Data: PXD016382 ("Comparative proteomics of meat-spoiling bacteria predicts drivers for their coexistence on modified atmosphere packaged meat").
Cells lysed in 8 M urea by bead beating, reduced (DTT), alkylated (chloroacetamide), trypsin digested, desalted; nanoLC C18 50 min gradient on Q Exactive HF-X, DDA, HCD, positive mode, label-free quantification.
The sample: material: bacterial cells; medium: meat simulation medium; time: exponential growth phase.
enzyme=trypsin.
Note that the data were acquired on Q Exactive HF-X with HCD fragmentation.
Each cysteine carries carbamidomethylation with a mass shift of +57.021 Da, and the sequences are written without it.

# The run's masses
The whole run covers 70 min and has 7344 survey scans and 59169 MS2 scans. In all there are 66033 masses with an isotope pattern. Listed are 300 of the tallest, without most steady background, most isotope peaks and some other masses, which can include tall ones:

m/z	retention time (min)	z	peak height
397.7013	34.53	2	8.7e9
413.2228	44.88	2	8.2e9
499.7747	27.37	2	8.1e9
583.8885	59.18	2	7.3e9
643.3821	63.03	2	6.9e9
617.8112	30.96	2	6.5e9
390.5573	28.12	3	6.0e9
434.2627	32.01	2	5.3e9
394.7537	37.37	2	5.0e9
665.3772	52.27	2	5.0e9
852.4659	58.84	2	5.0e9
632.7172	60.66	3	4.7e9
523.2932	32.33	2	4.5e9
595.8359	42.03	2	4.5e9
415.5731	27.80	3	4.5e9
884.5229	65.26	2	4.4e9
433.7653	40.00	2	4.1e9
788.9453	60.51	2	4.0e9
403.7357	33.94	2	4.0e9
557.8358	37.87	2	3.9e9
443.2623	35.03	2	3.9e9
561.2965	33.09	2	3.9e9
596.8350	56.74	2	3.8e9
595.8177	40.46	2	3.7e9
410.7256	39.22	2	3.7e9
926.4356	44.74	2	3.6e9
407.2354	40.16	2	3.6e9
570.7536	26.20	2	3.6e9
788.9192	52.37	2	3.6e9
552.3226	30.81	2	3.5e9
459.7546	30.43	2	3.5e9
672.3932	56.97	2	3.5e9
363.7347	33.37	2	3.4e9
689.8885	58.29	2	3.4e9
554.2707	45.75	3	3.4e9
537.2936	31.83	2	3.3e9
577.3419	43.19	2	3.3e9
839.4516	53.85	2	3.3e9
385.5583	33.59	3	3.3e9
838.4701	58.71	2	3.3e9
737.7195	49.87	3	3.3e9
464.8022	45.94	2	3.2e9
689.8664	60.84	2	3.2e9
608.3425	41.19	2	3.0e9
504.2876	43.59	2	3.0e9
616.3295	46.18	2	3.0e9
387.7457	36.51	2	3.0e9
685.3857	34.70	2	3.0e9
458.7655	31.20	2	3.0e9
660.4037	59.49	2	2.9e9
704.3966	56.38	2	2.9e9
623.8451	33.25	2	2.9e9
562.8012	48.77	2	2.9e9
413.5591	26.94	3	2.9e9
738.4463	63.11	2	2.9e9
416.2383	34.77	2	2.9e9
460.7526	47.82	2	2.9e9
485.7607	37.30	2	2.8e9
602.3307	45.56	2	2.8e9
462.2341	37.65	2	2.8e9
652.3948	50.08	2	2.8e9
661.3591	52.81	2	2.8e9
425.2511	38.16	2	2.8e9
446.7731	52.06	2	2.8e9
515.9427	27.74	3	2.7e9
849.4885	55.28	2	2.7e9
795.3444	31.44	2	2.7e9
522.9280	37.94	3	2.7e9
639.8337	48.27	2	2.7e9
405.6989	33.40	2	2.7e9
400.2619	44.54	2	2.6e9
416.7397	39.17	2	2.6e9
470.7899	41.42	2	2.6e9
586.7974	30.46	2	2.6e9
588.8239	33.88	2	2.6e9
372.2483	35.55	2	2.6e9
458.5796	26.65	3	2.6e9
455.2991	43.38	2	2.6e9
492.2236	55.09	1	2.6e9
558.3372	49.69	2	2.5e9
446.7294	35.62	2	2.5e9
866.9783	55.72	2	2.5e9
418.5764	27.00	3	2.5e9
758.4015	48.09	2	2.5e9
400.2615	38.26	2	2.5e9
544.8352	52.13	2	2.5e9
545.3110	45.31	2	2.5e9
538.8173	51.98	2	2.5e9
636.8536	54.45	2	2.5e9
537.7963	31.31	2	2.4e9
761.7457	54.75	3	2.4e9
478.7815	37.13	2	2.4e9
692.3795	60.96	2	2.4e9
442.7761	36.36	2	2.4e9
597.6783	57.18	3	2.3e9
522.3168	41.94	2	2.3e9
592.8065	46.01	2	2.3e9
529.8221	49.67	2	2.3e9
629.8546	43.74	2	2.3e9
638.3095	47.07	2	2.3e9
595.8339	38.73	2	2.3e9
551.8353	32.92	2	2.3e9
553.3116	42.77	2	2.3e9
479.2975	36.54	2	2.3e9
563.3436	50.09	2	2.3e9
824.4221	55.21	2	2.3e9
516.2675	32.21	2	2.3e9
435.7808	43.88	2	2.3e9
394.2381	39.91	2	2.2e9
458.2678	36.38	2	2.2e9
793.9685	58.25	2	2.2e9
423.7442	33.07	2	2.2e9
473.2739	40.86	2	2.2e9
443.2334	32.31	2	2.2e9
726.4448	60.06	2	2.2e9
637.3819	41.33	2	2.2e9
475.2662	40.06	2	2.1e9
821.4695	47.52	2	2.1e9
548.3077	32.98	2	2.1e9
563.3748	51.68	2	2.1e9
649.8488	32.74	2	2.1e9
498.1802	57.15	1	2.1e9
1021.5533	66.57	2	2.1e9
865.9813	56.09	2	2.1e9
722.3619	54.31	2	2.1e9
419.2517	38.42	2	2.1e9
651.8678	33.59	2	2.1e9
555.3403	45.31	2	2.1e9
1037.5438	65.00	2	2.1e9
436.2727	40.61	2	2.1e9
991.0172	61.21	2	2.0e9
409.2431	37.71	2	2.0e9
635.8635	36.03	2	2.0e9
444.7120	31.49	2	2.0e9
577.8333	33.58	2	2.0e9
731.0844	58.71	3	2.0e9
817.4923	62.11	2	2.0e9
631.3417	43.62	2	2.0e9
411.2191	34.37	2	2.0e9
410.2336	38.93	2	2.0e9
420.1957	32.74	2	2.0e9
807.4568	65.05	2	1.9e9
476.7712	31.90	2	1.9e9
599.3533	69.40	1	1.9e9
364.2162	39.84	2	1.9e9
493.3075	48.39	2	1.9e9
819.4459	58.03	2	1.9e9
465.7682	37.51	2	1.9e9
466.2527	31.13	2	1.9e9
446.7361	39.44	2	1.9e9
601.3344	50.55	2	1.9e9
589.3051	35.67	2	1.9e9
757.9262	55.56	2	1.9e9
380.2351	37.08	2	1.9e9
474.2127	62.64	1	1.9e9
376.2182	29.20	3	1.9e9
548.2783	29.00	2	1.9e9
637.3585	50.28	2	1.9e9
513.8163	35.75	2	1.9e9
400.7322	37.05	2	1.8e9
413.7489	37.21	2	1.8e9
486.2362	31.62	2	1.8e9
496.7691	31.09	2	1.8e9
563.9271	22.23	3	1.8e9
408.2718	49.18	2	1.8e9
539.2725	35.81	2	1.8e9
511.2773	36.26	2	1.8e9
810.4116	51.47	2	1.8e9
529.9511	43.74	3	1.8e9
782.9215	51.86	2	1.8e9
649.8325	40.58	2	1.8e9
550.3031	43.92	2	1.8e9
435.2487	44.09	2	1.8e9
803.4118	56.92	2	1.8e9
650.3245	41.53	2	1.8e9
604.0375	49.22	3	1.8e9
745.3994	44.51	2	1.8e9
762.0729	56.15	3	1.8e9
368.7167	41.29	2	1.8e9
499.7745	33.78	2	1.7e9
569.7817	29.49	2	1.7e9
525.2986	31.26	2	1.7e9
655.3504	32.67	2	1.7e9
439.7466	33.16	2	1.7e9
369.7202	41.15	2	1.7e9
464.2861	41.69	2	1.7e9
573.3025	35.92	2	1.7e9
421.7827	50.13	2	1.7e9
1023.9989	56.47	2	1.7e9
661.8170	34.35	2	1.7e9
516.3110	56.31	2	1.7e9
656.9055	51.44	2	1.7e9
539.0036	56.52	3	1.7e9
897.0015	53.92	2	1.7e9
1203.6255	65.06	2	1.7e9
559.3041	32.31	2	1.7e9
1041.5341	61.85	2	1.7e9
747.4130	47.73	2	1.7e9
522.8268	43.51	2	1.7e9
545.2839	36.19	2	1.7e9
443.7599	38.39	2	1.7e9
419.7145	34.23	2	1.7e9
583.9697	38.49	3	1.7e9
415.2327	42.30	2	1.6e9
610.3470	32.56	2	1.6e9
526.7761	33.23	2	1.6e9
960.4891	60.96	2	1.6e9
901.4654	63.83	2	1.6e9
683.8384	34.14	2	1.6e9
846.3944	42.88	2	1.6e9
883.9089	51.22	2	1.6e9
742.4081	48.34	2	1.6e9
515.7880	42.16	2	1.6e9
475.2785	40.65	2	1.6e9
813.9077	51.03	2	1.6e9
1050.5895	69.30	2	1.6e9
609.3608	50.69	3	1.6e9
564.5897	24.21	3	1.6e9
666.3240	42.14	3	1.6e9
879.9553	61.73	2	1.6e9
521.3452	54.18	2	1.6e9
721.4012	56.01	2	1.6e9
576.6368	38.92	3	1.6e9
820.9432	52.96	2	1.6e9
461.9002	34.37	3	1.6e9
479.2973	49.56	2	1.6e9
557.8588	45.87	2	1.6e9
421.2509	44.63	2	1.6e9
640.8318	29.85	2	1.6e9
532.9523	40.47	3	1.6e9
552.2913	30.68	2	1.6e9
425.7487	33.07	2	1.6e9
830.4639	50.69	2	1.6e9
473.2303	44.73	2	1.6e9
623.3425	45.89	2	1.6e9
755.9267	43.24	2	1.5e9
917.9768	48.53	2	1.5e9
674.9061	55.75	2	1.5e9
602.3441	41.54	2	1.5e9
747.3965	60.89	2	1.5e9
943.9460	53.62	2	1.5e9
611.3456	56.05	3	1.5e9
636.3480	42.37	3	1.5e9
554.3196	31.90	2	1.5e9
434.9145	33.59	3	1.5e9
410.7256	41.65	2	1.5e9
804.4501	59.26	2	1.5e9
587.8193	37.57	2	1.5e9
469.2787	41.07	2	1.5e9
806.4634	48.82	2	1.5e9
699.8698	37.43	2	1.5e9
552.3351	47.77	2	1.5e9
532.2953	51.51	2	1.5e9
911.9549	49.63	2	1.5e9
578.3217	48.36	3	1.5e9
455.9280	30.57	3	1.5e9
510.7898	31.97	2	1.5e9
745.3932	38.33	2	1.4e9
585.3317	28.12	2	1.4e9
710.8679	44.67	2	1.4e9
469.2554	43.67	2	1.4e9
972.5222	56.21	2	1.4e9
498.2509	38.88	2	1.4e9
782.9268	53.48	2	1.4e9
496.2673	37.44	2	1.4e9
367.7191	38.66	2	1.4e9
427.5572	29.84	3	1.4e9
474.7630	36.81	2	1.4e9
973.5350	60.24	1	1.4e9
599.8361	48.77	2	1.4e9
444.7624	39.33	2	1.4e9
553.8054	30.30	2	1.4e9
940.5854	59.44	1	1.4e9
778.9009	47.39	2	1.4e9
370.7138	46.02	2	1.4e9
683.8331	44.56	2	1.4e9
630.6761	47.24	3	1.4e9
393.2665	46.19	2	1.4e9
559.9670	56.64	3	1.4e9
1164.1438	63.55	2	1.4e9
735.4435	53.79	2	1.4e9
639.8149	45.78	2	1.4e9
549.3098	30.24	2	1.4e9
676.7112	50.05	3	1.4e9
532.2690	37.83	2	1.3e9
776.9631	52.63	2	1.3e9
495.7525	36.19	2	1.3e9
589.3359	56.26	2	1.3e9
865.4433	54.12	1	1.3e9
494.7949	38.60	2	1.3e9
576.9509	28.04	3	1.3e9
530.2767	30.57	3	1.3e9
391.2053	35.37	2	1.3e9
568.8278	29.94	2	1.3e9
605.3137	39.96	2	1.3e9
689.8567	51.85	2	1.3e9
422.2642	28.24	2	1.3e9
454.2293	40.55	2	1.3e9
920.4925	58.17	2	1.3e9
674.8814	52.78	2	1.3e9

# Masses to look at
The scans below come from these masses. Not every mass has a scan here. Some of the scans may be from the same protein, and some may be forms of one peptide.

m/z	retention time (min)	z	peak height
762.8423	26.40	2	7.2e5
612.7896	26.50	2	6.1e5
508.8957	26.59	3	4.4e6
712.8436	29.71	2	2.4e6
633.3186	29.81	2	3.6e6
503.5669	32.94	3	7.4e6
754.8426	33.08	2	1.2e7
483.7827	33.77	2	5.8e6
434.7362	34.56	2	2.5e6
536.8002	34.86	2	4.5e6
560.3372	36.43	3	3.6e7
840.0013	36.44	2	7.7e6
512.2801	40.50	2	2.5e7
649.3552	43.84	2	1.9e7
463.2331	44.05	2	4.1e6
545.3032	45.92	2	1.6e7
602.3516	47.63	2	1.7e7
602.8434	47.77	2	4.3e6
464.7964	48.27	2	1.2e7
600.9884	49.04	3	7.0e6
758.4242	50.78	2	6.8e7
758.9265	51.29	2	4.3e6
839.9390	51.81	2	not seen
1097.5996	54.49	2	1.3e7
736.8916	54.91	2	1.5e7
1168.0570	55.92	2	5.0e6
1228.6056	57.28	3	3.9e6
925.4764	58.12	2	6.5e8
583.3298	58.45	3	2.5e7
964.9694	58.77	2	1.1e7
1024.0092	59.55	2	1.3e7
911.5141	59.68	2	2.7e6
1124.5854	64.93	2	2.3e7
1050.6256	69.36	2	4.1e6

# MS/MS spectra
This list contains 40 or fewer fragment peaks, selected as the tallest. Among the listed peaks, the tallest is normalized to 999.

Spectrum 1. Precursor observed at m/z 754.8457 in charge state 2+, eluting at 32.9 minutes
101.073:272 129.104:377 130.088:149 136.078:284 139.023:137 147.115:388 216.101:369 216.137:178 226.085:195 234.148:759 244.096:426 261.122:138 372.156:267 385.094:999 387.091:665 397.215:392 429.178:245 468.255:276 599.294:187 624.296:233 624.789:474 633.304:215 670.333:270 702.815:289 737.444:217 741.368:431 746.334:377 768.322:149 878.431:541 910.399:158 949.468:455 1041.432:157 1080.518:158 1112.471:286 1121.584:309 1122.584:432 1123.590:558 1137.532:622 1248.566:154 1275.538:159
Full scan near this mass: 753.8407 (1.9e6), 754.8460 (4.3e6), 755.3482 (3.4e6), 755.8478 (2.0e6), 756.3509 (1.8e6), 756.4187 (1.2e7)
Call: NEQGMAHAAMAYSK, 99%
From: 3D-(3,5/4)-trihydroxycyclohexane-1,2-dione acylhydrolase (Decyclizing) (iolD, A0A1D2LCV4)
Fragment annotation: 147.115 is y1; 234.148 is y2; 397.215 is y3; 468.255 is y4; 599.294 is y5; 670.333 is y6; 741.368 is y7; 878.431 is y8; 949.468 is y9; 1080.518 is y10; 1137.532 is y11; 633.304 is y12++; 244.096 is b2; 372.156 is b3; 429.178 is b4; 768.322 is b7; 910.399 is b9; 1041.432 is b10; 1112.471 is b11; 1275.538 is b12; 129.104 is y1-H2O; 130.088 is y1-NH3; 216.137 is y2-H2O; 1248.566 is y12-NH3; 624.296 is y12-H2O++; 624.789 is y12-NH3++; 226.085 is b2-H2O; 216.101 is a2; 746.334 is parent-NH3++; 101.073 is immonium Q; 136.078 is immonium Y

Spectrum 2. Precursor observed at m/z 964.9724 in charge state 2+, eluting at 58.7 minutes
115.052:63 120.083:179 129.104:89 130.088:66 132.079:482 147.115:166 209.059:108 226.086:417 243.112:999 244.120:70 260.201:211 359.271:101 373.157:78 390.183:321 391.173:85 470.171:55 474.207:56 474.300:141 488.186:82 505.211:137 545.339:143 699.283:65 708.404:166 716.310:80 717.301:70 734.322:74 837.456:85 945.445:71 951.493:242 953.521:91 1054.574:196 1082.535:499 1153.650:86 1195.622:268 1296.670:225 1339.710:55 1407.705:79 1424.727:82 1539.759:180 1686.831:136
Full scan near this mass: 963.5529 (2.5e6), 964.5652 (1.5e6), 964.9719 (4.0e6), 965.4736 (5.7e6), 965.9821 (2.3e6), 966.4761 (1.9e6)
Call: NQFDQTIMNEYADVLK, 99%
From: 3D-(3,5/4)-trihydroxycyclohexane-1,2-dione acylhydrolase (Decyclizing) (iolD, A0A1D2LCV4)
Fragment annotation: 147.115 is y1; 260.201 is y2; 359.271 is y3; 474.300 is y4; 545.339 is y5; 708.404 is y6; 837.456 is y7; 951.493 is y8; 1082.535 is y9; 1195.622 is y10; 1296.670 is y11; 1424.727 is y12; 1539.759 is y13; 1686.831 is y14; 243.112 is b2; 390.183 is b3; 505.211 is b4; 734.322 is b6; 129.104 is y1-H2O; 130.088 is y1-NH3; 1407.705 is y12-NH3; 226.086 is b2-NH3; 373.157 is b3-NH3; 488.186 is b4-NH3; 716.310 is b6-H2O; 717.301 is b6-NH3; 120.083 is immonium F

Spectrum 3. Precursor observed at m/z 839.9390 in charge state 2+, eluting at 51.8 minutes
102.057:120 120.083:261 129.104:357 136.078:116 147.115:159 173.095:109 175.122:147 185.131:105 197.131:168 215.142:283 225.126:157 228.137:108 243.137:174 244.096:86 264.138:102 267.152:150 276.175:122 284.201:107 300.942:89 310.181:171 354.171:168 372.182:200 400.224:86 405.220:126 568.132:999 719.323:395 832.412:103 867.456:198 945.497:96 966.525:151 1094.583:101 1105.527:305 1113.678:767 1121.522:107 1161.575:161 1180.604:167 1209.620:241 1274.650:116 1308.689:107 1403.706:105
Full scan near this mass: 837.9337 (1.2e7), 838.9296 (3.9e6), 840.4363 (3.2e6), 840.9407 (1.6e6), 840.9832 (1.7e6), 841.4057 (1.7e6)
Call: FKEISELIPNMSDR, 99%
From: Transcriptional regulator (arxR, A0A1D2LTY7)
Fragment annotation: 175.122 is y1; 719.323 is y6; 832.412 is y7; 945.497 is y8; 1161.575 is y10; 1274.650 is y11; 1403.706 is y12; 276.175 is b2; 405.220 is b3; 102.057 is immonium E; 120.083 is immonium F

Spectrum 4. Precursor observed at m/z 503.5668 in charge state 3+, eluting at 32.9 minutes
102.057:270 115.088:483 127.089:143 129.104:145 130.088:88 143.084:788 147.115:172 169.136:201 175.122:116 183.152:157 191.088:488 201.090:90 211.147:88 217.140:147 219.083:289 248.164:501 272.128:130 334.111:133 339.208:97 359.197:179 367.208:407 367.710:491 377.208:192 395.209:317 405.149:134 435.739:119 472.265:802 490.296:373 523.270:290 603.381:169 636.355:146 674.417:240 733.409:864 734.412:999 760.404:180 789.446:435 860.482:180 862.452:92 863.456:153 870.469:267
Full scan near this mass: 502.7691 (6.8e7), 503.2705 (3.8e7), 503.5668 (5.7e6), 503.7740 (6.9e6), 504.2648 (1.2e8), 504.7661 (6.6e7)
Call: NEQGMAHAAMAYSK, 60%
From: 3D-(3,5/4)-trihydroxycyclohexane-1,2-dione acylhydrolase (Decyclizing) (iolD, A0A1D2LCV4), if the peptide is right
Fragment annotation: 147.115 is y1; 130.088 is y1-NH3

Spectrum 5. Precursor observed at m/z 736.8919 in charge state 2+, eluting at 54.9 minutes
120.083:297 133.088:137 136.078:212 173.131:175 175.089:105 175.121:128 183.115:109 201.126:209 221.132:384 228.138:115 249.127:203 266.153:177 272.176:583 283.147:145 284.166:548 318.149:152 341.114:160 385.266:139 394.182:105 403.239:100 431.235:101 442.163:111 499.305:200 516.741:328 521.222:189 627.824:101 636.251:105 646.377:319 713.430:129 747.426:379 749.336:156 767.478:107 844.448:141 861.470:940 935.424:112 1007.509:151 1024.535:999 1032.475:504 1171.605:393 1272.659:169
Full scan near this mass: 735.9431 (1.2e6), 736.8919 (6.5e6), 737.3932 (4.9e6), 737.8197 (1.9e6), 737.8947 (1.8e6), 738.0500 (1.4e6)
Call: LSTFYNTFNLPR, 99%
From: Oxidoreductase (CNY62_09315, A0A1D2LFT8)
Fragment annotation: 175.121 is y1; 272.176 is y2; 499.305 is y4; 646.377 is y5; 747.426 is y6; 861.470 is y7; 431.235 is y7++; 1024.535 is y8; 1171.605 is y9; 1272.659 is y10; 201.126 is b2; 844.448 is y7-NH3; 1007.509 is y8-NH3; 627.824 is y10-H2O++; 183.115 is b2-H2O; 284.166 is b3-H2O; 173.131 is a2; 221.132 is int. TF-CO; 228.138 is int. NL; 249.127 is int. TF; 120.083 is immonium F; 136.078 is immonium Y

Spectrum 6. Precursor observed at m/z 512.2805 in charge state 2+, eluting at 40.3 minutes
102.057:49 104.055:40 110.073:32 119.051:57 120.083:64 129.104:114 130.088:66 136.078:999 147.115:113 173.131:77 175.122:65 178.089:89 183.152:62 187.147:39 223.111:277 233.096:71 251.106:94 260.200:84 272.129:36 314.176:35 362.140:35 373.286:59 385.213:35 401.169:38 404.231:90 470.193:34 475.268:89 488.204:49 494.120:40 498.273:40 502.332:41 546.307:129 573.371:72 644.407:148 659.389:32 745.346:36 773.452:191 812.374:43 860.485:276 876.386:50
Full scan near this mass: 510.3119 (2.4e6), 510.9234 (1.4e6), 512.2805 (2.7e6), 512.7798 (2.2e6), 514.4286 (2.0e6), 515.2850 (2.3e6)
Call: YSEAAEILK, 99%
From: 3D-(3,5/4)-trihydroxycyclohexane-1,2-dione acylhydrolase (Decyclizing) (iolD, A0A1D2LCV4)
Fragment annotation: 147.115 is y1; 260.200 is y2; 373.286 is y3; 502.332 is y4; 573.371 is y5; 644.407 is y6; 773.452 is y7; 860.485 is y8; 251.106 is b2; 129.104 is y1-H2O; 130.088 is y1-NH3; 233.096 is b2-H2O; 362.140 is b3-H2O; 223.111 is a2; 272.129 is int. EAA; 314.176 is int. AEI; 385.213 is int. AAEI; 401.169 is int. EAAE; 102.057 is immonium E; 136.078 is immonium Y

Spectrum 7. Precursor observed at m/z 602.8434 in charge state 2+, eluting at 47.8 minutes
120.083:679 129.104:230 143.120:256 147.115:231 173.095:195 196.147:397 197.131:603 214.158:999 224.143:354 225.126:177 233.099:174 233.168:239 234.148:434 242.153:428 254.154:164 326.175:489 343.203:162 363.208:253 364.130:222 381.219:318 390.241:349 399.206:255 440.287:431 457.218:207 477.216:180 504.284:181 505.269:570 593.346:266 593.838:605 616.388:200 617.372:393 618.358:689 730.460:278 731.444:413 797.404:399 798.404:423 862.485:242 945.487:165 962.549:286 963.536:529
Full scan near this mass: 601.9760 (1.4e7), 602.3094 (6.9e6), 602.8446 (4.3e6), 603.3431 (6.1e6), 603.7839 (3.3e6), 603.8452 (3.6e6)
Call: QLTMIIN[+0.9840]GVSK, 98%
From: Aminotransferase (aspB, A0A1D2K806)
Fragment annotation: 147.115 is y1; 234.148 is y2; 390.241 is y4; 505.269 is y5; 618.358 is y6; 731.444 is y7; 862.485 is y8; 963.536 is y9; 242.153 is b2; 343.203 is b3; 129.104 is y1-H2O; 224.143 is b2-H2O; 225.126 is b2-NH3; 326.175 is b3-NH3; 457.218 is b4-NH3; 214.158 is a2; 593.838 is parent-H2O++; 233.099 is int. TM

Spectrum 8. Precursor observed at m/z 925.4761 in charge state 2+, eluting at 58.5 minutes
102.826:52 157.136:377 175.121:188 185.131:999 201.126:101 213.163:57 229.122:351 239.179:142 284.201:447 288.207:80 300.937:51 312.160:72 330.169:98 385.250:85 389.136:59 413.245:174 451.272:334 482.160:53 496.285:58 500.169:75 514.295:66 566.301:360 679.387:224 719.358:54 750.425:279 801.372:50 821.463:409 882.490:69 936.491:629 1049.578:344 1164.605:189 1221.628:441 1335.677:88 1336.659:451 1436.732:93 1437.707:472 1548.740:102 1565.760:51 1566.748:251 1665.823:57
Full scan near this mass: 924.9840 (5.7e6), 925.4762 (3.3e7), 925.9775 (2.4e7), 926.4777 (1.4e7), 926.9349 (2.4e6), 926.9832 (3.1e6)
Call: no reliable match

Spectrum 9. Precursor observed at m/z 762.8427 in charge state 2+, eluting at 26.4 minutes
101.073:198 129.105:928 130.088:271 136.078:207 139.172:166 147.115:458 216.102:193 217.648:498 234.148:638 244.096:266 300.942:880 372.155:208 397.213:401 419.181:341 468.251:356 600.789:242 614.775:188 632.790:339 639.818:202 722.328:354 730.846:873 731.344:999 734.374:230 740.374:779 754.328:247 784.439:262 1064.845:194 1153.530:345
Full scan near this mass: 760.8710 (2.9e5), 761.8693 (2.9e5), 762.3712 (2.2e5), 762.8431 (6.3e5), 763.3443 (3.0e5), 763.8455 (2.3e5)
Compared with scan 1, the neutral mass is about 15.99 Da heavier. Shared peaks include that scan's b2, b3, y1, y2, y3 and y4. Moved by the same mass: that scan's y11 to 1153.530.
Call: NEQGM[+15.9949]AHAAMAYSK, 80% or NEQGMAHAAM[+15.9949]AYSK, 10%
From: 3D-(3,5/4)-trihydroxycyclohexane-1,2-dione acylhydrolase (Decyclizing) (iolD, A0A1D2LCV4)
Fragment annotation under the best match: 147.115 is y1; 234.148 is y2; 397.213 is y3; 468.251 is y4; 1153.530 is y11; 244.096 is b2; 372.155 is b3; 129.105 is y1-H2O; 130.088 is y1-NH3; 632.790 is y12-NH3++; 216.102 is a2; 730.846 is parent-CH4SO++; 754.328 is parent-NH3++; 101.073 is immonium Q; 136.078 is immonium Y; 731.344 is parent-CH4SO++ 13C

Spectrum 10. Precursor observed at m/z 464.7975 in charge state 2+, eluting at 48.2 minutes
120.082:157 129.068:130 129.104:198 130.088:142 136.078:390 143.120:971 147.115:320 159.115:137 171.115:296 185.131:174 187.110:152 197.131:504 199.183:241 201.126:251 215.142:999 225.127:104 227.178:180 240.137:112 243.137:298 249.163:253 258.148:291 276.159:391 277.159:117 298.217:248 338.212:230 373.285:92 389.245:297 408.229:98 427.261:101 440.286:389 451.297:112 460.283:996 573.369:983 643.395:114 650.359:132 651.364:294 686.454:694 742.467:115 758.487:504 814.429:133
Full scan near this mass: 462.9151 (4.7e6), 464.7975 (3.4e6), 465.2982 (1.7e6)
Call: EIILAIEK, 99%
From: GNAT family N-acetyltransferase (BTBSAS_90018, A0A1D2L2T6)
Fragment annotation: 147.115 is y1; 276.159 is y2; 389.245 is y3; 460.283 is y4; 573.369 is y5; 686.454 is y6; 243.137 is b2; 129.104 is y1-H2O; 130.088 is y1-NH3; 258.148 is y2-H2O; 225.127 is b2-H2O; 338.212 is b3-H2O; 451.297 is b4-H2O; 215.142 is a2; 185.131 is int. LA; 199.183 is int. II-CO; 227.178 is int. II; 298.217 is int. ILA; 427.261 is int. LAIE

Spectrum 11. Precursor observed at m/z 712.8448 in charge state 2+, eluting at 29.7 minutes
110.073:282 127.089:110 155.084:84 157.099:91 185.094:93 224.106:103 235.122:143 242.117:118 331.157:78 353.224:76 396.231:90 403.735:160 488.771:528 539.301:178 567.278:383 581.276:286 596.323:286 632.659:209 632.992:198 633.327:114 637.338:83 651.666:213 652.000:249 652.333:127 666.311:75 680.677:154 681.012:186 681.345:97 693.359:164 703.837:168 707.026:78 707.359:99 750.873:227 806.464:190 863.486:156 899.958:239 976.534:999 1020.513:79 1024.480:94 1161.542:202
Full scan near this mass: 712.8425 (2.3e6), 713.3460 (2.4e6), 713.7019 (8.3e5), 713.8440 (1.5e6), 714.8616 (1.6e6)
Call: HPNGENIIDCQK, 60%
From: DUF2179 domain-containing protein (BTBSAS_60099, A0A2X0QMN4), if the peptide is right
Fragment annotation: 235.122 is b2; 331.157 is b3-H2O; 703.837 is parent-H2O++; 110.073 is immonium H

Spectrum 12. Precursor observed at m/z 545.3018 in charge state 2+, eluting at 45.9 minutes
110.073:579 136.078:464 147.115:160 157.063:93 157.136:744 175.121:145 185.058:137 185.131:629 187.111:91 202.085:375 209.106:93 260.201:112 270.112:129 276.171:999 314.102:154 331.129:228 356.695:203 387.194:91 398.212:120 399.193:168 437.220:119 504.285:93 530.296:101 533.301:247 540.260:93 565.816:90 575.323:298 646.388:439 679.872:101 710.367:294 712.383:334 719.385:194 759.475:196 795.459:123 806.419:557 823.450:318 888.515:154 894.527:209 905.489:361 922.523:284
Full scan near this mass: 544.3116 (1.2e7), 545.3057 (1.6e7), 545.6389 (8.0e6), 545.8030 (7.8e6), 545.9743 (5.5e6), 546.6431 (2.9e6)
Call: SNELLSDALK, 99%
From: Tetratricopeptide repeat protein (BTBSAS_70092, A0A2X0SEY9)
Fragment annotation: 147.115 is y1; 260.201 is y2; 533.301 is y5; 646.388 is y6; 759.475 is y7; 888.515 is y8; 202.085 is b2; 331.129 is b3; 185.058 is b2-NH3; 314.102 is b3-NH3; 387.194 is int. LSDA

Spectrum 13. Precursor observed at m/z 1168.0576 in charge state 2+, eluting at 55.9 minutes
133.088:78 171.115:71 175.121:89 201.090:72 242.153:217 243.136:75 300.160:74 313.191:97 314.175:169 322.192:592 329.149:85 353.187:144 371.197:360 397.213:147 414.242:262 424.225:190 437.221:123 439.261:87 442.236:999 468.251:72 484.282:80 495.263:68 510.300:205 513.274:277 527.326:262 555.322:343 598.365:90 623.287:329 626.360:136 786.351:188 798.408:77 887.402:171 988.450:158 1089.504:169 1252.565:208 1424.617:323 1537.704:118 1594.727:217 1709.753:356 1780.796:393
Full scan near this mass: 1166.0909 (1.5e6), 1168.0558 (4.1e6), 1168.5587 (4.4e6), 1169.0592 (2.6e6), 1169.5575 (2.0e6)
Call: AGLEAIAN[+0.9840]GLGDYTTTYGEDFR, 99%
From: 3D-(3,5/4)-trihydroxycyclohexane-1,2-dione acylhydrolase (Decyclizing) (iolD, A0A1D2LCV4)
Fragment annotation: 175.121 is y1; 322.192 is y2; 437.221 is y3; 623.287 is y5; 786.351 is y6; 887.402 is y7; 988.450 is y8; 1089.504 is y9; 1252.565 is y10; 1424.617 is y12; 1537.704 is y13; 1594.727 is y14; 1709.753 is y15; 1780.796 is y16; 242.153 is b3; 371.197 is b4; 442.236 is b5; 555.322 is b6; 626.360 is b7; 798.408 is b9; 353.187 is b4-H2O; 424.225 is b5-H2O; 414.242 is a5; 527.326 is a6; 598.365 is a7; 171.115 is int. GL; 201.090 is int. EA; 243.136 is int. LE; 300.160 is int. GLE; 314.175 is int. LEA

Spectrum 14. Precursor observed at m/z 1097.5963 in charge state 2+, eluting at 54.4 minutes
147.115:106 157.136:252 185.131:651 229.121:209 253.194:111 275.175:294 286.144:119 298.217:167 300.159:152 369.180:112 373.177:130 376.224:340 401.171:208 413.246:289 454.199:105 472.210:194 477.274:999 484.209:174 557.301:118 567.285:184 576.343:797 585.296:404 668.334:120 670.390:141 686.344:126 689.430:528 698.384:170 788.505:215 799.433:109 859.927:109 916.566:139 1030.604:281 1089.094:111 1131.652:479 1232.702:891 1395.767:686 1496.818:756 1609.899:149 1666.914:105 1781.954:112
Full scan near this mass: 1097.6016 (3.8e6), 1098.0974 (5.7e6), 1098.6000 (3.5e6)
Call: LAIDN[+0.9840]GLTYTTNQVIVTTGAK, 98%
From: Aminotransferase (aspB, A0A1D2K806)
Fragment annotation: 147.115 is y1; 275.175 is y3; 376.224 is y4; 477.274 is y5; 576.343 is y6; 689.430 is y7; 788.505 is y8; 916.566 is y9; 1030.604 is y10; 1131.652 is y11; 1232.702 is y12; 1395.767 is y13; 1496.818 is y14; 1609.899 is y15; 1666.914 is y16; 1781.954 is y17; 185.131 is b2; 298.217 is b3; 413.246 is b4; 585.296 is b6; 698.384 is b7; 799.433 is b8; 567.285 is b6-H2O; 157.136 is a2; 557.301 is a6; 670.390 is a7; 1089.094 is parent-NH3++; 229.121 is int. ID; 286.144 is int. N[+0.9840]GL; 300.159 is int. AID; 401.171 is int. IDN[+0.9840]G

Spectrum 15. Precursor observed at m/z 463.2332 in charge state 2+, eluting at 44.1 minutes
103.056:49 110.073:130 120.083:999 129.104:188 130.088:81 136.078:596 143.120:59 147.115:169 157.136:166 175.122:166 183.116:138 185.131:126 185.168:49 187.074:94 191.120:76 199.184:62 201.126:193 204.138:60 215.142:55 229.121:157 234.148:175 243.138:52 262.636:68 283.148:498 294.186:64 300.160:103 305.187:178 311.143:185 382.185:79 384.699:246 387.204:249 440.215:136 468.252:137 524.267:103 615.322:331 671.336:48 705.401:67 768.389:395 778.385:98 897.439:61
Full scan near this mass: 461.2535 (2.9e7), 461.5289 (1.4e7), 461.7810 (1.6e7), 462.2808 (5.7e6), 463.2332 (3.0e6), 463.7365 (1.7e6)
Call: FYFYASK, 99%
From: Tetratricopeptide repeat protein (BTBSAS_70092, A0A2X0SEY9)
Fragment annotation: 147.115 is y1; 234.148 is y2; 305.187 is y3; 468.252 is y4; 615.322 is y5; 778.385 is y6; 311.143 is b2; 129.104 is y1-H2O; 130.088 is y1-NH3; 283.148 is a2; 120.083 is immonium F; 136.078 is immonium Y

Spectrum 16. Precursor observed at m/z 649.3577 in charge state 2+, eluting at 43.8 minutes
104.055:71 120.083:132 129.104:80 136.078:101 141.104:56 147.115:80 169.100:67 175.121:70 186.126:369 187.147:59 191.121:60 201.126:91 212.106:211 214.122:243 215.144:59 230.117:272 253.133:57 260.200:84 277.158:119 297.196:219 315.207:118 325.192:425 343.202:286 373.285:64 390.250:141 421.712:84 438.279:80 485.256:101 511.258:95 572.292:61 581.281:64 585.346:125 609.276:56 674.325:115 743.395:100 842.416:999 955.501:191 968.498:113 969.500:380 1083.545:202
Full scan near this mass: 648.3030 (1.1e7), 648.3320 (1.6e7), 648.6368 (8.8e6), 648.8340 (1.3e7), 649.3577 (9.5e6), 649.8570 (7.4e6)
Call: GATIIPAYGGYSK, 90%
From: DUF2179 domain-containing protein (BTBSAS_60099, A0A2X0QMN4)
Fragment annotation: 147.115 is y1; 511.258 is y5; 674.325 is y6; 842.416 is y8; 421.712 is y8++; 955.501 is y9; 230.117 is b3; 343.202 is b4; 129.104 is y1-H2O; 212.106 is b3-H2O; 325.192 is b4-H2O; 438.279 is b5-H2O; 315.207 is a4; 141.104 is int. PA-CO; 169.100 is int. PA; 609.276 is int. PAYGGY; 136.078 is immonium Y

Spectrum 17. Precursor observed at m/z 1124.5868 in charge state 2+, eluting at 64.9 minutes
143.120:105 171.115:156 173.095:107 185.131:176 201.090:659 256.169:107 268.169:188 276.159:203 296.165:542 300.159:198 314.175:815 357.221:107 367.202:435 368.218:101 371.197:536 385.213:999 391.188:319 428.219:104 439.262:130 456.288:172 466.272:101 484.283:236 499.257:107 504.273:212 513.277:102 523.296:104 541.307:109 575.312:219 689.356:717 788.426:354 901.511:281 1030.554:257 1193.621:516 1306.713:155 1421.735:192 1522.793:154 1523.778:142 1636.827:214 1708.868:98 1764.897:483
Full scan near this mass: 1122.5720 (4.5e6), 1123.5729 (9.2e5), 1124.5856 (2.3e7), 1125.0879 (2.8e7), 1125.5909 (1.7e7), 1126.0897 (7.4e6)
Call: EAIAVGANTDIYELVNALDEK, 99%
From: Thymidine kinase (tdk, A0A1D2LST0)
Fragment annotation: 276.159 is y2; 391.188 is y3; 504.273 is y4; 575.312 is y5; 689.356 is y6; 788.426 is y7; 901.511 is y8; 1030.554 is y9; 1193.621 is y10; 1306.713 is y11; 1421.735 is y12; 1522.793 is y13; 1636.827 is y14; 1764.897 is y16; 201.090 is b2; 314.175 is b3; 385.213 is b4; 484.283 is b5; 541.307 is b6; 296.165 is b3-H2O; 367.202 is b4-H2O; 466.272 is b5-H2O; 523.296 is b6-H2O; 173.095 is a2; 357.221 is a4; 456.288 is a5; 143.120 is int. AV-CO; 171.115 is int. AV; 185.131 is int. AI; 256.169 is int. AIA; 300.159 is int. ALD

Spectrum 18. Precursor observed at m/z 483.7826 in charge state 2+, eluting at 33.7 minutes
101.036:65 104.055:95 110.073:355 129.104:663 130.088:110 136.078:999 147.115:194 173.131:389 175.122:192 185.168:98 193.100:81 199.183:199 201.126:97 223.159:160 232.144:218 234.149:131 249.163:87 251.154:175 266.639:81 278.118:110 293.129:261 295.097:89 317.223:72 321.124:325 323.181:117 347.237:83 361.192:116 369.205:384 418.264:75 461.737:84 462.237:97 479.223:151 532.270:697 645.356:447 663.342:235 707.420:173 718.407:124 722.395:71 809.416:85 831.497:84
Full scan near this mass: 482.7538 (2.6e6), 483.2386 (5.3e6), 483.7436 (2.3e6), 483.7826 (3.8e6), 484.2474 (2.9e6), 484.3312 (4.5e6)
Call: MKNFVISK, 90%
From: Aminotransferase (aspB, A0A1D2K806)
Fragment annotation: 147.115 is y1; 234.149 is y2; 707.420 is y6; 418.264 is y7++; 130.088 is y1-NH3; 232.144 is a2; 104.055 is immonium M

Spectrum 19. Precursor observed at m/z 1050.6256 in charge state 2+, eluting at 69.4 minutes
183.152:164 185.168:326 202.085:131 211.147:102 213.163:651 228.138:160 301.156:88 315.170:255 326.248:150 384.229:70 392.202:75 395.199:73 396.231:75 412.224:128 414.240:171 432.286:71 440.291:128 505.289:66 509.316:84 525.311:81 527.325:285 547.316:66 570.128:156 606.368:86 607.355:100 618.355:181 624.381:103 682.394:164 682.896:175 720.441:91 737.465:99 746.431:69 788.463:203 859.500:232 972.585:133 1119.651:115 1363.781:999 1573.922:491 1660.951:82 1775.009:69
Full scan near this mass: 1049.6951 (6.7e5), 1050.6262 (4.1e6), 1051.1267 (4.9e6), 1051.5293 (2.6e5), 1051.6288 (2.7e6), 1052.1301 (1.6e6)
Call: VIINSPIPFFIAGIADTLAK, 99%
From: Oxidoreductase (CNY62_09315, A0A1D2LFT8)
Fragment annotation: 432.286 is y4; 547.316 is y5; 618.355 is y6; 788.463 is y8; 859.500 is y9; 972.585 is y10; 1119.651 is y11; 1363.781 is y13; 682.394 is y13++; 1573.922 is y15; 1660.951 is y16; 1775.009 is y17; 213.163 is b2; 326.248 is b3; 440.291 is b4; 527.325 is b5; 624.381 is b6; 737.465 is b7; 509.316 is b5-H2O; 606.368 is b6-H2O; 607.355 is b6-NH3; 720.441 is b7-NH3; 185.168 is a2; 183.152 is int. PI-CO; 202.085 is int. NS; 211.147 is int. PI; 228.138 is int. IN; 315.170 is int. INS; 392.202 is int. PFF; 412.224 is int. INSP; 505.289 is int. IPFF; 682.896 is y13++ 13C

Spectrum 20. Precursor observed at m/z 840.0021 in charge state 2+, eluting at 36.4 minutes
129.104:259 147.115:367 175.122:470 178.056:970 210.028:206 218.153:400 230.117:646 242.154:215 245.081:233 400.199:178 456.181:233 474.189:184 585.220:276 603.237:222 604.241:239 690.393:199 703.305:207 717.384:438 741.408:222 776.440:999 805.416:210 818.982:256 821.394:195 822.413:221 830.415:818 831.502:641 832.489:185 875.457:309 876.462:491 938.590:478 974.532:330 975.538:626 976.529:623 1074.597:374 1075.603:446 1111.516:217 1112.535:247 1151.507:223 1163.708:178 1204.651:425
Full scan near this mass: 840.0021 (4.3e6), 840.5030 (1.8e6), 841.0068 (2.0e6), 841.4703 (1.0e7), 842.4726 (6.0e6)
Call: IQQSQRPVIIVGGGAR, 90%
From: 3D-(3,5/4)-trihydroxycyclohexane-1,2-dione acylhydrolase (Decyclizing) (iolD, A0A1D2LCV4)
Fragment annotation: 175.122 is y1; 938.590 is y10; 242.154 is b2; 741.408 is b6; 1163.708 is b10; 400.199 is y5-NH3

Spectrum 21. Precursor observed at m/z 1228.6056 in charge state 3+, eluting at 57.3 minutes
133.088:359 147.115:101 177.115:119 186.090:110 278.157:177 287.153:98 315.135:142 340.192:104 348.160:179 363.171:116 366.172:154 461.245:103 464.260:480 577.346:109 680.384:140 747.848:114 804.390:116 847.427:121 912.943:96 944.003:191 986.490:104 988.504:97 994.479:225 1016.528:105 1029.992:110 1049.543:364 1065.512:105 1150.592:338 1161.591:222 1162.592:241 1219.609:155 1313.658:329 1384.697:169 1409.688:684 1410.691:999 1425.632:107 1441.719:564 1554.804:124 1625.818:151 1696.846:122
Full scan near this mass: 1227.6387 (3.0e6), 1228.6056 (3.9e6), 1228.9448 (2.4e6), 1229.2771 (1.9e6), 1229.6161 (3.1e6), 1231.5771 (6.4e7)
Call: AMTELNGHATSNPTSIAQYAALGAYTGDQTAISVMK, 90%
From: Aminotransferase (aspB, A0A1D2K806)
Fragment annotation: 147.115 is y1; 278.157 is y2; 464.260 is y4; 577.346 is y5; 1049.543 is y10; 1150.592 is y11; 1313.658 is y12; 1384.697 is y13; 1441.719 is y14; 1554.804 is y15; 912.943 is b18++; 994.479 is b19++; 1029.992 is b20++; 1065.512 is b21++; 747.848 is b15-H2O++; 804.390 is b16-H2O++; 363.171 is int. AQY

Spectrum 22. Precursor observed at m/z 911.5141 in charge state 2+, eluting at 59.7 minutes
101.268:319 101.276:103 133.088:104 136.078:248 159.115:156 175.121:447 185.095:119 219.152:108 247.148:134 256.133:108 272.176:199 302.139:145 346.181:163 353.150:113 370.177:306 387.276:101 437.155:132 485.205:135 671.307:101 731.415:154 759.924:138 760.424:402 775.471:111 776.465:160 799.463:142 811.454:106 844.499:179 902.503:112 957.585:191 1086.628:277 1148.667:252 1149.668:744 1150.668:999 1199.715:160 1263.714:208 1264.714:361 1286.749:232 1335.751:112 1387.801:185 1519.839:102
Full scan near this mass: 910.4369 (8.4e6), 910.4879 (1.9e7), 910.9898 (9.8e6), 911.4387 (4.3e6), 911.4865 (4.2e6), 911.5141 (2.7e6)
Call: ISYATSLELLEEAVKR, 99%
From: Aminotransferase (aspB, A0A1D2K806)
Fragment annotation: 175.121 is y1; 731.415 is y6; 844.499 is y7; 957.585 is y8; 1086.628 is y9; 1199.715 is y10; 1286.749 is y11; 1387.801 is y12; 811.454 is y14++; 346.181 is b3-H2O; 902.503 is parent-H2O++; 136.078 is immonium Y
Apparently also in the isolation window: SVDPSANPYLSMAVVLR, charge 2, m/z 909.99; its peaks: 302.139 is b3; 387.276 is y3; 671.307 is b7; 1148.667 is y10

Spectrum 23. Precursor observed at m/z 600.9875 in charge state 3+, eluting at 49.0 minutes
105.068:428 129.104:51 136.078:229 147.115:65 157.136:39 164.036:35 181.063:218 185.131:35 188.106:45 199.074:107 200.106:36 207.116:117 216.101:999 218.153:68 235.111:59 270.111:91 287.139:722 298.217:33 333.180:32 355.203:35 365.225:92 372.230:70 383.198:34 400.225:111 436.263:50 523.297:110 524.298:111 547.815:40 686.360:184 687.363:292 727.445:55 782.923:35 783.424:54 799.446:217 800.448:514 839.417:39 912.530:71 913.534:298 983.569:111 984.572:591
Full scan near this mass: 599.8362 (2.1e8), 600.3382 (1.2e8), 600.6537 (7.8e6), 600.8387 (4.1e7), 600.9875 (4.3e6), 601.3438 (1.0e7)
Call: YAAQICHDIPLALGEK isolated at M+2, 50%
From: Oxidoreductase (CNY62_09315, A0A1D2LFT8), if the peptide is right
Fragment annotation: 147.115 is y1; 333.180 is y3; 727.445 is y7; 782.923 is y14++; 235.111 is b2; 129.104 is y1-H2O; 207.116 is a2; 136.078 is immonium Y; 783.424 is y14++ 13C

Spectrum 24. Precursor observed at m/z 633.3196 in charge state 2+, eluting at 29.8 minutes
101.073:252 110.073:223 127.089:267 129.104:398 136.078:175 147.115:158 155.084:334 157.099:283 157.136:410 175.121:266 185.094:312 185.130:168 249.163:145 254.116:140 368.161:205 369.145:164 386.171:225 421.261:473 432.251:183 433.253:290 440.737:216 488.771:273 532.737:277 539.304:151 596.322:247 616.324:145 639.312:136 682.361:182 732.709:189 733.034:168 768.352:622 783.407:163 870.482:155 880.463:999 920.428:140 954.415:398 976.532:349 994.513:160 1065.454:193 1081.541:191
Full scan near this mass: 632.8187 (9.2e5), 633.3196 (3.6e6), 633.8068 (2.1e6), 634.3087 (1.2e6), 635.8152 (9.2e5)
Call: SPSNPTGTVYSR, 99%
From: Aminotransferase (aspB, A0A1D2K806)
Fragment annotation: 175.121 is y1; 682.361 is y6; 783.407 is y7; 880.463 is y8; 440.737 is y8++; 994.513 is y9; 1081.541 is y10; 185.094 is b2; 386.171 is b4; 254.116 is b3-H2O; 368.161 is b4-H2O; 369.145 is b4-NH3; 157.099 is a2; 136.078 is immonium Y

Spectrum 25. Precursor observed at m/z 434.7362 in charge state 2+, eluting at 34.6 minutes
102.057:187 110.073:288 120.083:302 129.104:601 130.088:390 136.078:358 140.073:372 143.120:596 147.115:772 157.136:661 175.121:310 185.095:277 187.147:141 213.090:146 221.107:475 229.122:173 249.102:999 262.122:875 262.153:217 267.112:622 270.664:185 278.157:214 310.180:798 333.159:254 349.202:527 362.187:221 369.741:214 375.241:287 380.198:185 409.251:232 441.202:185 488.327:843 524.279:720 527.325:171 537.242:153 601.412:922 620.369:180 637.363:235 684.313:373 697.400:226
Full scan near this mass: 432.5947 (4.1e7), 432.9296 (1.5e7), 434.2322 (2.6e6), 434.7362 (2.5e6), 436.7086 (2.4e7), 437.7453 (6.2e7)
Call: ETIDVYK isolated at M+1, 99%
From: Tetratricopeptide repeat protein (BTBSAS_70092, A0A2X0SEY9)
Fragment annotation: 147.115 is y1; 310.180 is y2; 409.251 is y3; 524.279 is y4; 637.363 is y5; 129.104 is y1-H2O; 130.088 is y1-NH3; 213.090 is b2-H2O; 441.202 is b4-H2O; 102.057 is a1; 136.078 is immonium Y

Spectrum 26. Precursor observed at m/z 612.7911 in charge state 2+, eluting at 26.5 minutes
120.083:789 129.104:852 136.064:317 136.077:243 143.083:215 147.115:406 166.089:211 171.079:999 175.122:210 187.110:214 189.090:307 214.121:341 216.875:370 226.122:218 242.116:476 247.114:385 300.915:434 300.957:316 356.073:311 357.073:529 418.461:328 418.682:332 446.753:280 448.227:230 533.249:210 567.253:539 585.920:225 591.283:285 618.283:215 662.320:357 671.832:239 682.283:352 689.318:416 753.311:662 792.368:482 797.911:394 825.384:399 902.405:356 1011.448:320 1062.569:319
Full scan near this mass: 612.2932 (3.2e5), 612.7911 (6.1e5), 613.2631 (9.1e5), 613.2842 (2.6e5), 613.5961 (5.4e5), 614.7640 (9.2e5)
Call: VNGEYAAESER, 80%
From: Glycosyl hydrolase (CNY62_07675, A0A1D2LP60), if the peptide is right
Fragment annotation: 175.122 is y1; 591.283 is y5; 662.320 is y6; 825.384 is y7; 1011.448 is y9; 214.121 is b2; 136.077 is immonium Y

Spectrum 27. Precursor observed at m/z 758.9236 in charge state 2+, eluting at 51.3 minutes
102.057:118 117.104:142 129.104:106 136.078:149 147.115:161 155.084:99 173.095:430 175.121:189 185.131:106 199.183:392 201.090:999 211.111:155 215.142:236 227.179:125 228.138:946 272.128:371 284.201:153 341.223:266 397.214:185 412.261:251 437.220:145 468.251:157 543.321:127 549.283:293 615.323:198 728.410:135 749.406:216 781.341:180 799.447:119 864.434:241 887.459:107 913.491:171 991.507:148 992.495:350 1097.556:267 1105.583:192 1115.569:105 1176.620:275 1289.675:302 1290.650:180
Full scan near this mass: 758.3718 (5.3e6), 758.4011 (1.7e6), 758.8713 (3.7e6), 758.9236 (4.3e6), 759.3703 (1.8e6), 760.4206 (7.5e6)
Call: VQIAIQN[+0.9840]QAIFDR, 99%
From: UPF0237 protein BTBSAS_10169 (BTBSAS_10169, A0A1D2LM79)
Fragment annotation: 175.121 is y1; 437.220 is y3; 749.406 is y6; 864.434 is y7; 992.495 is y8; 1105.583 is y9; 1176.620 is y10; 228.138 is b2; 341.223 is b3; 412.261 is b4; 211.111 is b2-NH3

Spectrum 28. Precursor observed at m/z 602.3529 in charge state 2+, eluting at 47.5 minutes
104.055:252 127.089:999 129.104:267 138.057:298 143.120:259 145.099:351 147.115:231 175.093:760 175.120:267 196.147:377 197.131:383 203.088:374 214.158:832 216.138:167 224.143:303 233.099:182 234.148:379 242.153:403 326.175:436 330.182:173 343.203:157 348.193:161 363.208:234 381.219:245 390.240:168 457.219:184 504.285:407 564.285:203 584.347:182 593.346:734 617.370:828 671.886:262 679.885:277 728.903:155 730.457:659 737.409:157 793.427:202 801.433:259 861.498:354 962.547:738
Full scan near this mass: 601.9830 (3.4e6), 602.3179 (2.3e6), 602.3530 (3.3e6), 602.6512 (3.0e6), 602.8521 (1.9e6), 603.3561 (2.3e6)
Relative to scan 7, the neutral mass is about 0.98 Da lighter. Recurring here: scan 7's b2, b3, y1, y2 and y4. Moved by the same mass: that scan's y5 to 504.285, y6 to 617.370, y7 to 730.457, y8 to 861.498, y9 to 962.547.
Call: QLTMIINGVSK, 99%
From: Aminotransferase (aspB, A0A1D2K806)
Fragment annotation: 147.115 is y1; 234.148 is y2; 390.240 is y4; 504.285 is y5; 617.370 is y6; 730.457 is y7; 861.498 is y8; 962.547 is y9; 242.153 is b2; 343.203 is b3; 129.104 is y1-H2O; 216.138 is y2-H2O; 224.143 is b2-H2O; 326.175 is b3-NH3; 457.219 is b4-NH3; 214.158 is a2; 593.346 is parent-H2O++; 233.099 is int. TM; 104.055 is immonium M

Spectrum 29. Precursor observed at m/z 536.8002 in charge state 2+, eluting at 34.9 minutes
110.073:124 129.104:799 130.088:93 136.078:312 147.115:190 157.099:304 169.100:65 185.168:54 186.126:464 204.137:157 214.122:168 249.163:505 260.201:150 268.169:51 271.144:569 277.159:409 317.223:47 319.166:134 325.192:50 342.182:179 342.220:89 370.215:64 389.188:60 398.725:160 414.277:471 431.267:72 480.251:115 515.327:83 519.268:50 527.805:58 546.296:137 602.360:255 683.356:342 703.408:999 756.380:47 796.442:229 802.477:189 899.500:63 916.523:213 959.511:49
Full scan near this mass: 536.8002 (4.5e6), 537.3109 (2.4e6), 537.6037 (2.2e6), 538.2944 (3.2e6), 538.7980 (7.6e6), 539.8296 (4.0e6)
Call: LYIHDNLGK, 99%
From: GNAT family N-acetyltransferase (BTBSAS_90018, A0A1D2L2T6)
Fragment annotation: 147.115 is y1; 204.137 is y2; 317.223 is y3; 431.267 is y4; 546.296 is y5; 683.356 is y6; 342.182 is y6++; 796.442 is y7; 398.725 is y7++; 959.511 is y8; 277.159 is b2; 756.380 is b6; 129.104 is y1-H2O; 130.088 is y1-NH3; 186.126 is y2-H2O; 249.163 is a2; 110.073 is immonium H; 136.078 is immonium Y
Apparently also in the isolation window: GVNVTSTPGIK, charge 2, m/z 536.81; its peaks: 157.099 is b2; 260.201 is y2; 271.144 is b3; 370.215 is b4; 414.277 is y4; 515.327 is y5; 602.360 is y6; 703.408 is y7; 802.477 is y8; 916.523 is y9

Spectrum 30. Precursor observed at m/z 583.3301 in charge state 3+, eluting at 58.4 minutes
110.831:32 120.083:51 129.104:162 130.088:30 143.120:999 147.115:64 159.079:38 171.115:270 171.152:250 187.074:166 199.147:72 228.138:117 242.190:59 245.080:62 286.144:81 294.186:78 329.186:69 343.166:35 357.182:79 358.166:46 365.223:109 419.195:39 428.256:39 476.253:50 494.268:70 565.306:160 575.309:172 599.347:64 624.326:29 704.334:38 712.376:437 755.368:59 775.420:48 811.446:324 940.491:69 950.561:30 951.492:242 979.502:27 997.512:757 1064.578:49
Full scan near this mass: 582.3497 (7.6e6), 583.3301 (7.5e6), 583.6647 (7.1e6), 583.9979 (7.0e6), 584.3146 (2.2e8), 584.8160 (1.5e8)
Call: VVDELKIPVMCFGLK, 90%
From: Thymidine kinase (tdk, A0A1D2LST0)
Fragment annotation: 147.115 is y1; 624.326 is y5; 755.368 is y6; 951.492 is y8; 476.253 is y8++; 1064.578 is y9; 775.420 is y13++; 199.147 is b2; 129.104 is y1-H2O; 130.088 is y1-NH3; 242.190 is y2-H2O; 171.152 is a2; 120.083 is immonium F
Apparently also in the isolation window: GIGEVFAEAFK, charge 2, m/z 584.31; its peaks: 171.115 is b2; 228.138 is b3; 294.186 is y2; 357.182 is b4; 365.223 is y3; 494.268 is y4; 565.306 is y5; 712.376 is y6; 811.446 is y7; 940.491 is y8; 997.512 is y9

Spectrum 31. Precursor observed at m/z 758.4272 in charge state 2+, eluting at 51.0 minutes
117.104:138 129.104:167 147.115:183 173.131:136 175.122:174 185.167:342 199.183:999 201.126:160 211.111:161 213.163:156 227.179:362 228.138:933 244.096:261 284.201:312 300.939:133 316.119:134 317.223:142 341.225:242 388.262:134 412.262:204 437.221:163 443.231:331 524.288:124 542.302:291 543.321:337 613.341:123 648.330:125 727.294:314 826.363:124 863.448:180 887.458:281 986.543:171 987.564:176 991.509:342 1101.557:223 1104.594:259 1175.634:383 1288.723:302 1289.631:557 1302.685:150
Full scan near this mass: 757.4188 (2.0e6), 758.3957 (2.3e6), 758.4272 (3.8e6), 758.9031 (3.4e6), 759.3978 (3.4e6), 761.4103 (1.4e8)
Compared with scan 27, the neutral mass is about 0.99 Da lighter. The peaks in common include scan 27's b2, b3, b4, y1 and y3. Moved by the same mass: that scan's y7 to 863.448, y8 to 991.509, y9 to 1104.594, y10 to 1175.634.
Call: VQIAIQNQAIFDR, 99%
From: UPF0237 protein BTBSAS_10169 (BTBSAS_10169, A0A1D2LM79)
Fragment annotation: 175.122 is y1; 437.221 is y3; 863.448 is y7; 991.509 is y8; 1104.594 is y9; 1175.634 is y10; 1288.723 is y11; 228.138 is b2; 341.225 is b3; 412.262 is b4; 211.111 is b2-NH3

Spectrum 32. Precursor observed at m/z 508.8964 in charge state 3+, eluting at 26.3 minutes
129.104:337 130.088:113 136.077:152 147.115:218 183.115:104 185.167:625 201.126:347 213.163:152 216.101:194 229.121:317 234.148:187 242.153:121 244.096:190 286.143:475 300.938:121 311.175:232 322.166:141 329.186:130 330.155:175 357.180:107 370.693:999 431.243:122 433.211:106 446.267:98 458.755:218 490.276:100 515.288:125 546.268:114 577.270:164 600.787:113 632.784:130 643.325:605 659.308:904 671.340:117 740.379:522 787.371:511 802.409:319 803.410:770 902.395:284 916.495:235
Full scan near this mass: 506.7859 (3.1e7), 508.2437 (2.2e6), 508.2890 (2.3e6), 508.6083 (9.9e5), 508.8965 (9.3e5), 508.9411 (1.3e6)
Compared with scan 1, this peptide measures about 15.99 Da heavier. The peaks in common include scan 1's b2, y1 and y2.
Call: NEQGMAHAAM[+15.9949]AYSK, 55% or NEQGM[+15.9949]AHAAMAYSK, 35%
From: 3D-(3,5/4)-trihydroxycyclohexane-1,2-dione acylhydrolase (Decyclizing) (iolD, A0A1D2LCV4)
Fragment annotation under the best match: 147.115 is y1; 234.148 is y2; 577.270 is y11++; 244.096 is b2; 130.088 is y1-NH3; 632.784 is y12-NH3++; 216.101 is a2; 136.077 is immonium Y

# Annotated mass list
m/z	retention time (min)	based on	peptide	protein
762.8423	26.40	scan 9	NEQGM[+15.9949]AHAAMAYSK (site uncertain)	iolD
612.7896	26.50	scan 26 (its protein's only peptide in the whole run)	VNGEYAAESER (uncertain)	Glycosyl hydrolase (A0A1D2LP60), if the peptide is right (rests on one peptide)
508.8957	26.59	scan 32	NEQGMAHAAM[+15.9949]AYSK (site uncertain)	iolD
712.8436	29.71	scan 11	HPNGENIIDCQK (uncertain)	DUF2179 domain-containing protein (A0A2X0QMN4), if the peptide is right
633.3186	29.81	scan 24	SPSNPTGTVYSR	aspB
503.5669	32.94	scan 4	NEQGMAHAAMAYSK (uncertain)	iolD, if the peptide is right
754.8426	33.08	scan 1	NEQGMAHAAMAYSK	iolD
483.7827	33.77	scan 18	MKNFVISK	aspB
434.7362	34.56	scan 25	ETIDVYK isolated at M+1	Tetratricopeptide repeat protein (A0A2X0SEY9)
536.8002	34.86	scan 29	LYIHDNLGK	GNAT family N-acetyltransferase (A0A1D2L2T6)
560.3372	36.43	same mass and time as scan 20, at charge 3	IQQSQRPVIIVGGGAR	iolD
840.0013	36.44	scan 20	IQQSQRPVIIVGGGAR	iolD
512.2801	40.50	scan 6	YSEAAEILK	iolD
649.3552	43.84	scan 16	GATIIPAYGGYSK	DUF2179 domain-containing protein (A0A2X0QMN4)
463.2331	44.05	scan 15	FYFYASK	Tetratricopeptide repeat protein (A0A2X0SEY9)
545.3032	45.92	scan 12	SNELLSDALK	Tetratricopeptide repeat protein (A0A2X0SEY9)
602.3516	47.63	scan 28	QLTMIINGVSK	aspB
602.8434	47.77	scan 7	QLTMIIN[+0.9840]GVSK	aspB
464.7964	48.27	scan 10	EIILAIEK	GNAT family N-acetyltransferase (A0A1D2L2T6)
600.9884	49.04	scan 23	YAAQICHDIPLALGEK isolated at M+2 (only a guess)	Oxidoreductase (A0A1D2LFT8), if the peptide is right
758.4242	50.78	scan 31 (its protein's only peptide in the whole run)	VQIAIQNQAIFDR	UPF0237 protein BTBSAS_10169 (A0A1D2LM79) (rests on one peptide)
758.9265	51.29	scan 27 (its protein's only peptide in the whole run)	VQIAIQN[+0.9840]QAIFDR	UPF0237 protein BTBSAS_10169 (A0A1D2LM79) (rests on one peptide)
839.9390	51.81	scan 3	FKEISELIPNMSDR	arxR
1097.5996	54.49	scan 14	LAIDN[+0.9840]GLTYTTNQVIVTTGAK	aspB
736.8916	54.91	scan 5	LSTFYNTFNLPR	Oxidoreductase (A0A1D2LFT8)
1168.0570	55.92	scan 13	AGLEAIAN[+0.9840]GLGDYTTTYGEDFR	iolD
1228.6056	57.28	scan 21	AMTELNGHATSNPTSIAQYAALGAYTGDQTAISVMK	aspB
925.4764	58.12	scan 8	not assigned	-
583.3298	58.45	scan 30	VVDELKIPVMCFGLK	tdk
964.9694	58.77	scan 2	NQFDQTIMNEYADVLK	iolD
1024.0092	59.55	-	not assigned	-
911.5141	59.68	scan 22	ISYATSLELLEEAVKR	aspB
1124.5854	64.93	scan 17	EAIAVGANTDIYELVNALDEK	tdk
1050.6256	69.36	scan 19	VIINSPIPFFIAGIADTLAK	Oxidoreductase (A0A1D2LFT8)

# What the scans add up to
- Scans 1, 2, 6, 9, 13, 20 and 32: 5 peptides of 3D-(3,5/4)-trihydroxycyclohexane-1,2-dione acylhydrolase (Decyclizing) (iolD, A0A1D2LCV4). These scans cover residues 64-77, 226-250, 347-368 and 397-412 of its 635 residues. Scan 4 may belong here too.
- Scans 5 and 19: 2 peptides of Oxidoreductase (CNY62_09315, A0A1D2LFT8). These scans cover residues 158-177 and 298-309 of its 362 residues. Scan 23 may belong here too.
- Scans 7, 14, 18, 21, 22, 24 and 28: 6 peptides of Aminotransferase (aspB, A0A1D2K806). These scans cover residues 82-102, 173-184, 229-239, 260-295 and 371-394 of its 396 residues.
- Scans 10 and 29: 2 peptides of GNAT family N-acetyltransferase (BTBSAS_90018, A0A1D2L2T6). These scans cover residues 63-71 and 89-96 of its 150 residues.
- Scans 12, 15 and 25: 3 peptides of Tetratricopeptide repeat protein (BTBSAS_70092, A0A2X0SEY9). These scans cover residues 69-78, 293-299 and 432-438 of its 505 residues.
- Scans 17 and 30: 2 peptides of Thymidine kinase (tdk, A0A1D2LST0). These scans cover residues 58-78 and 101-115 of its 190 residues.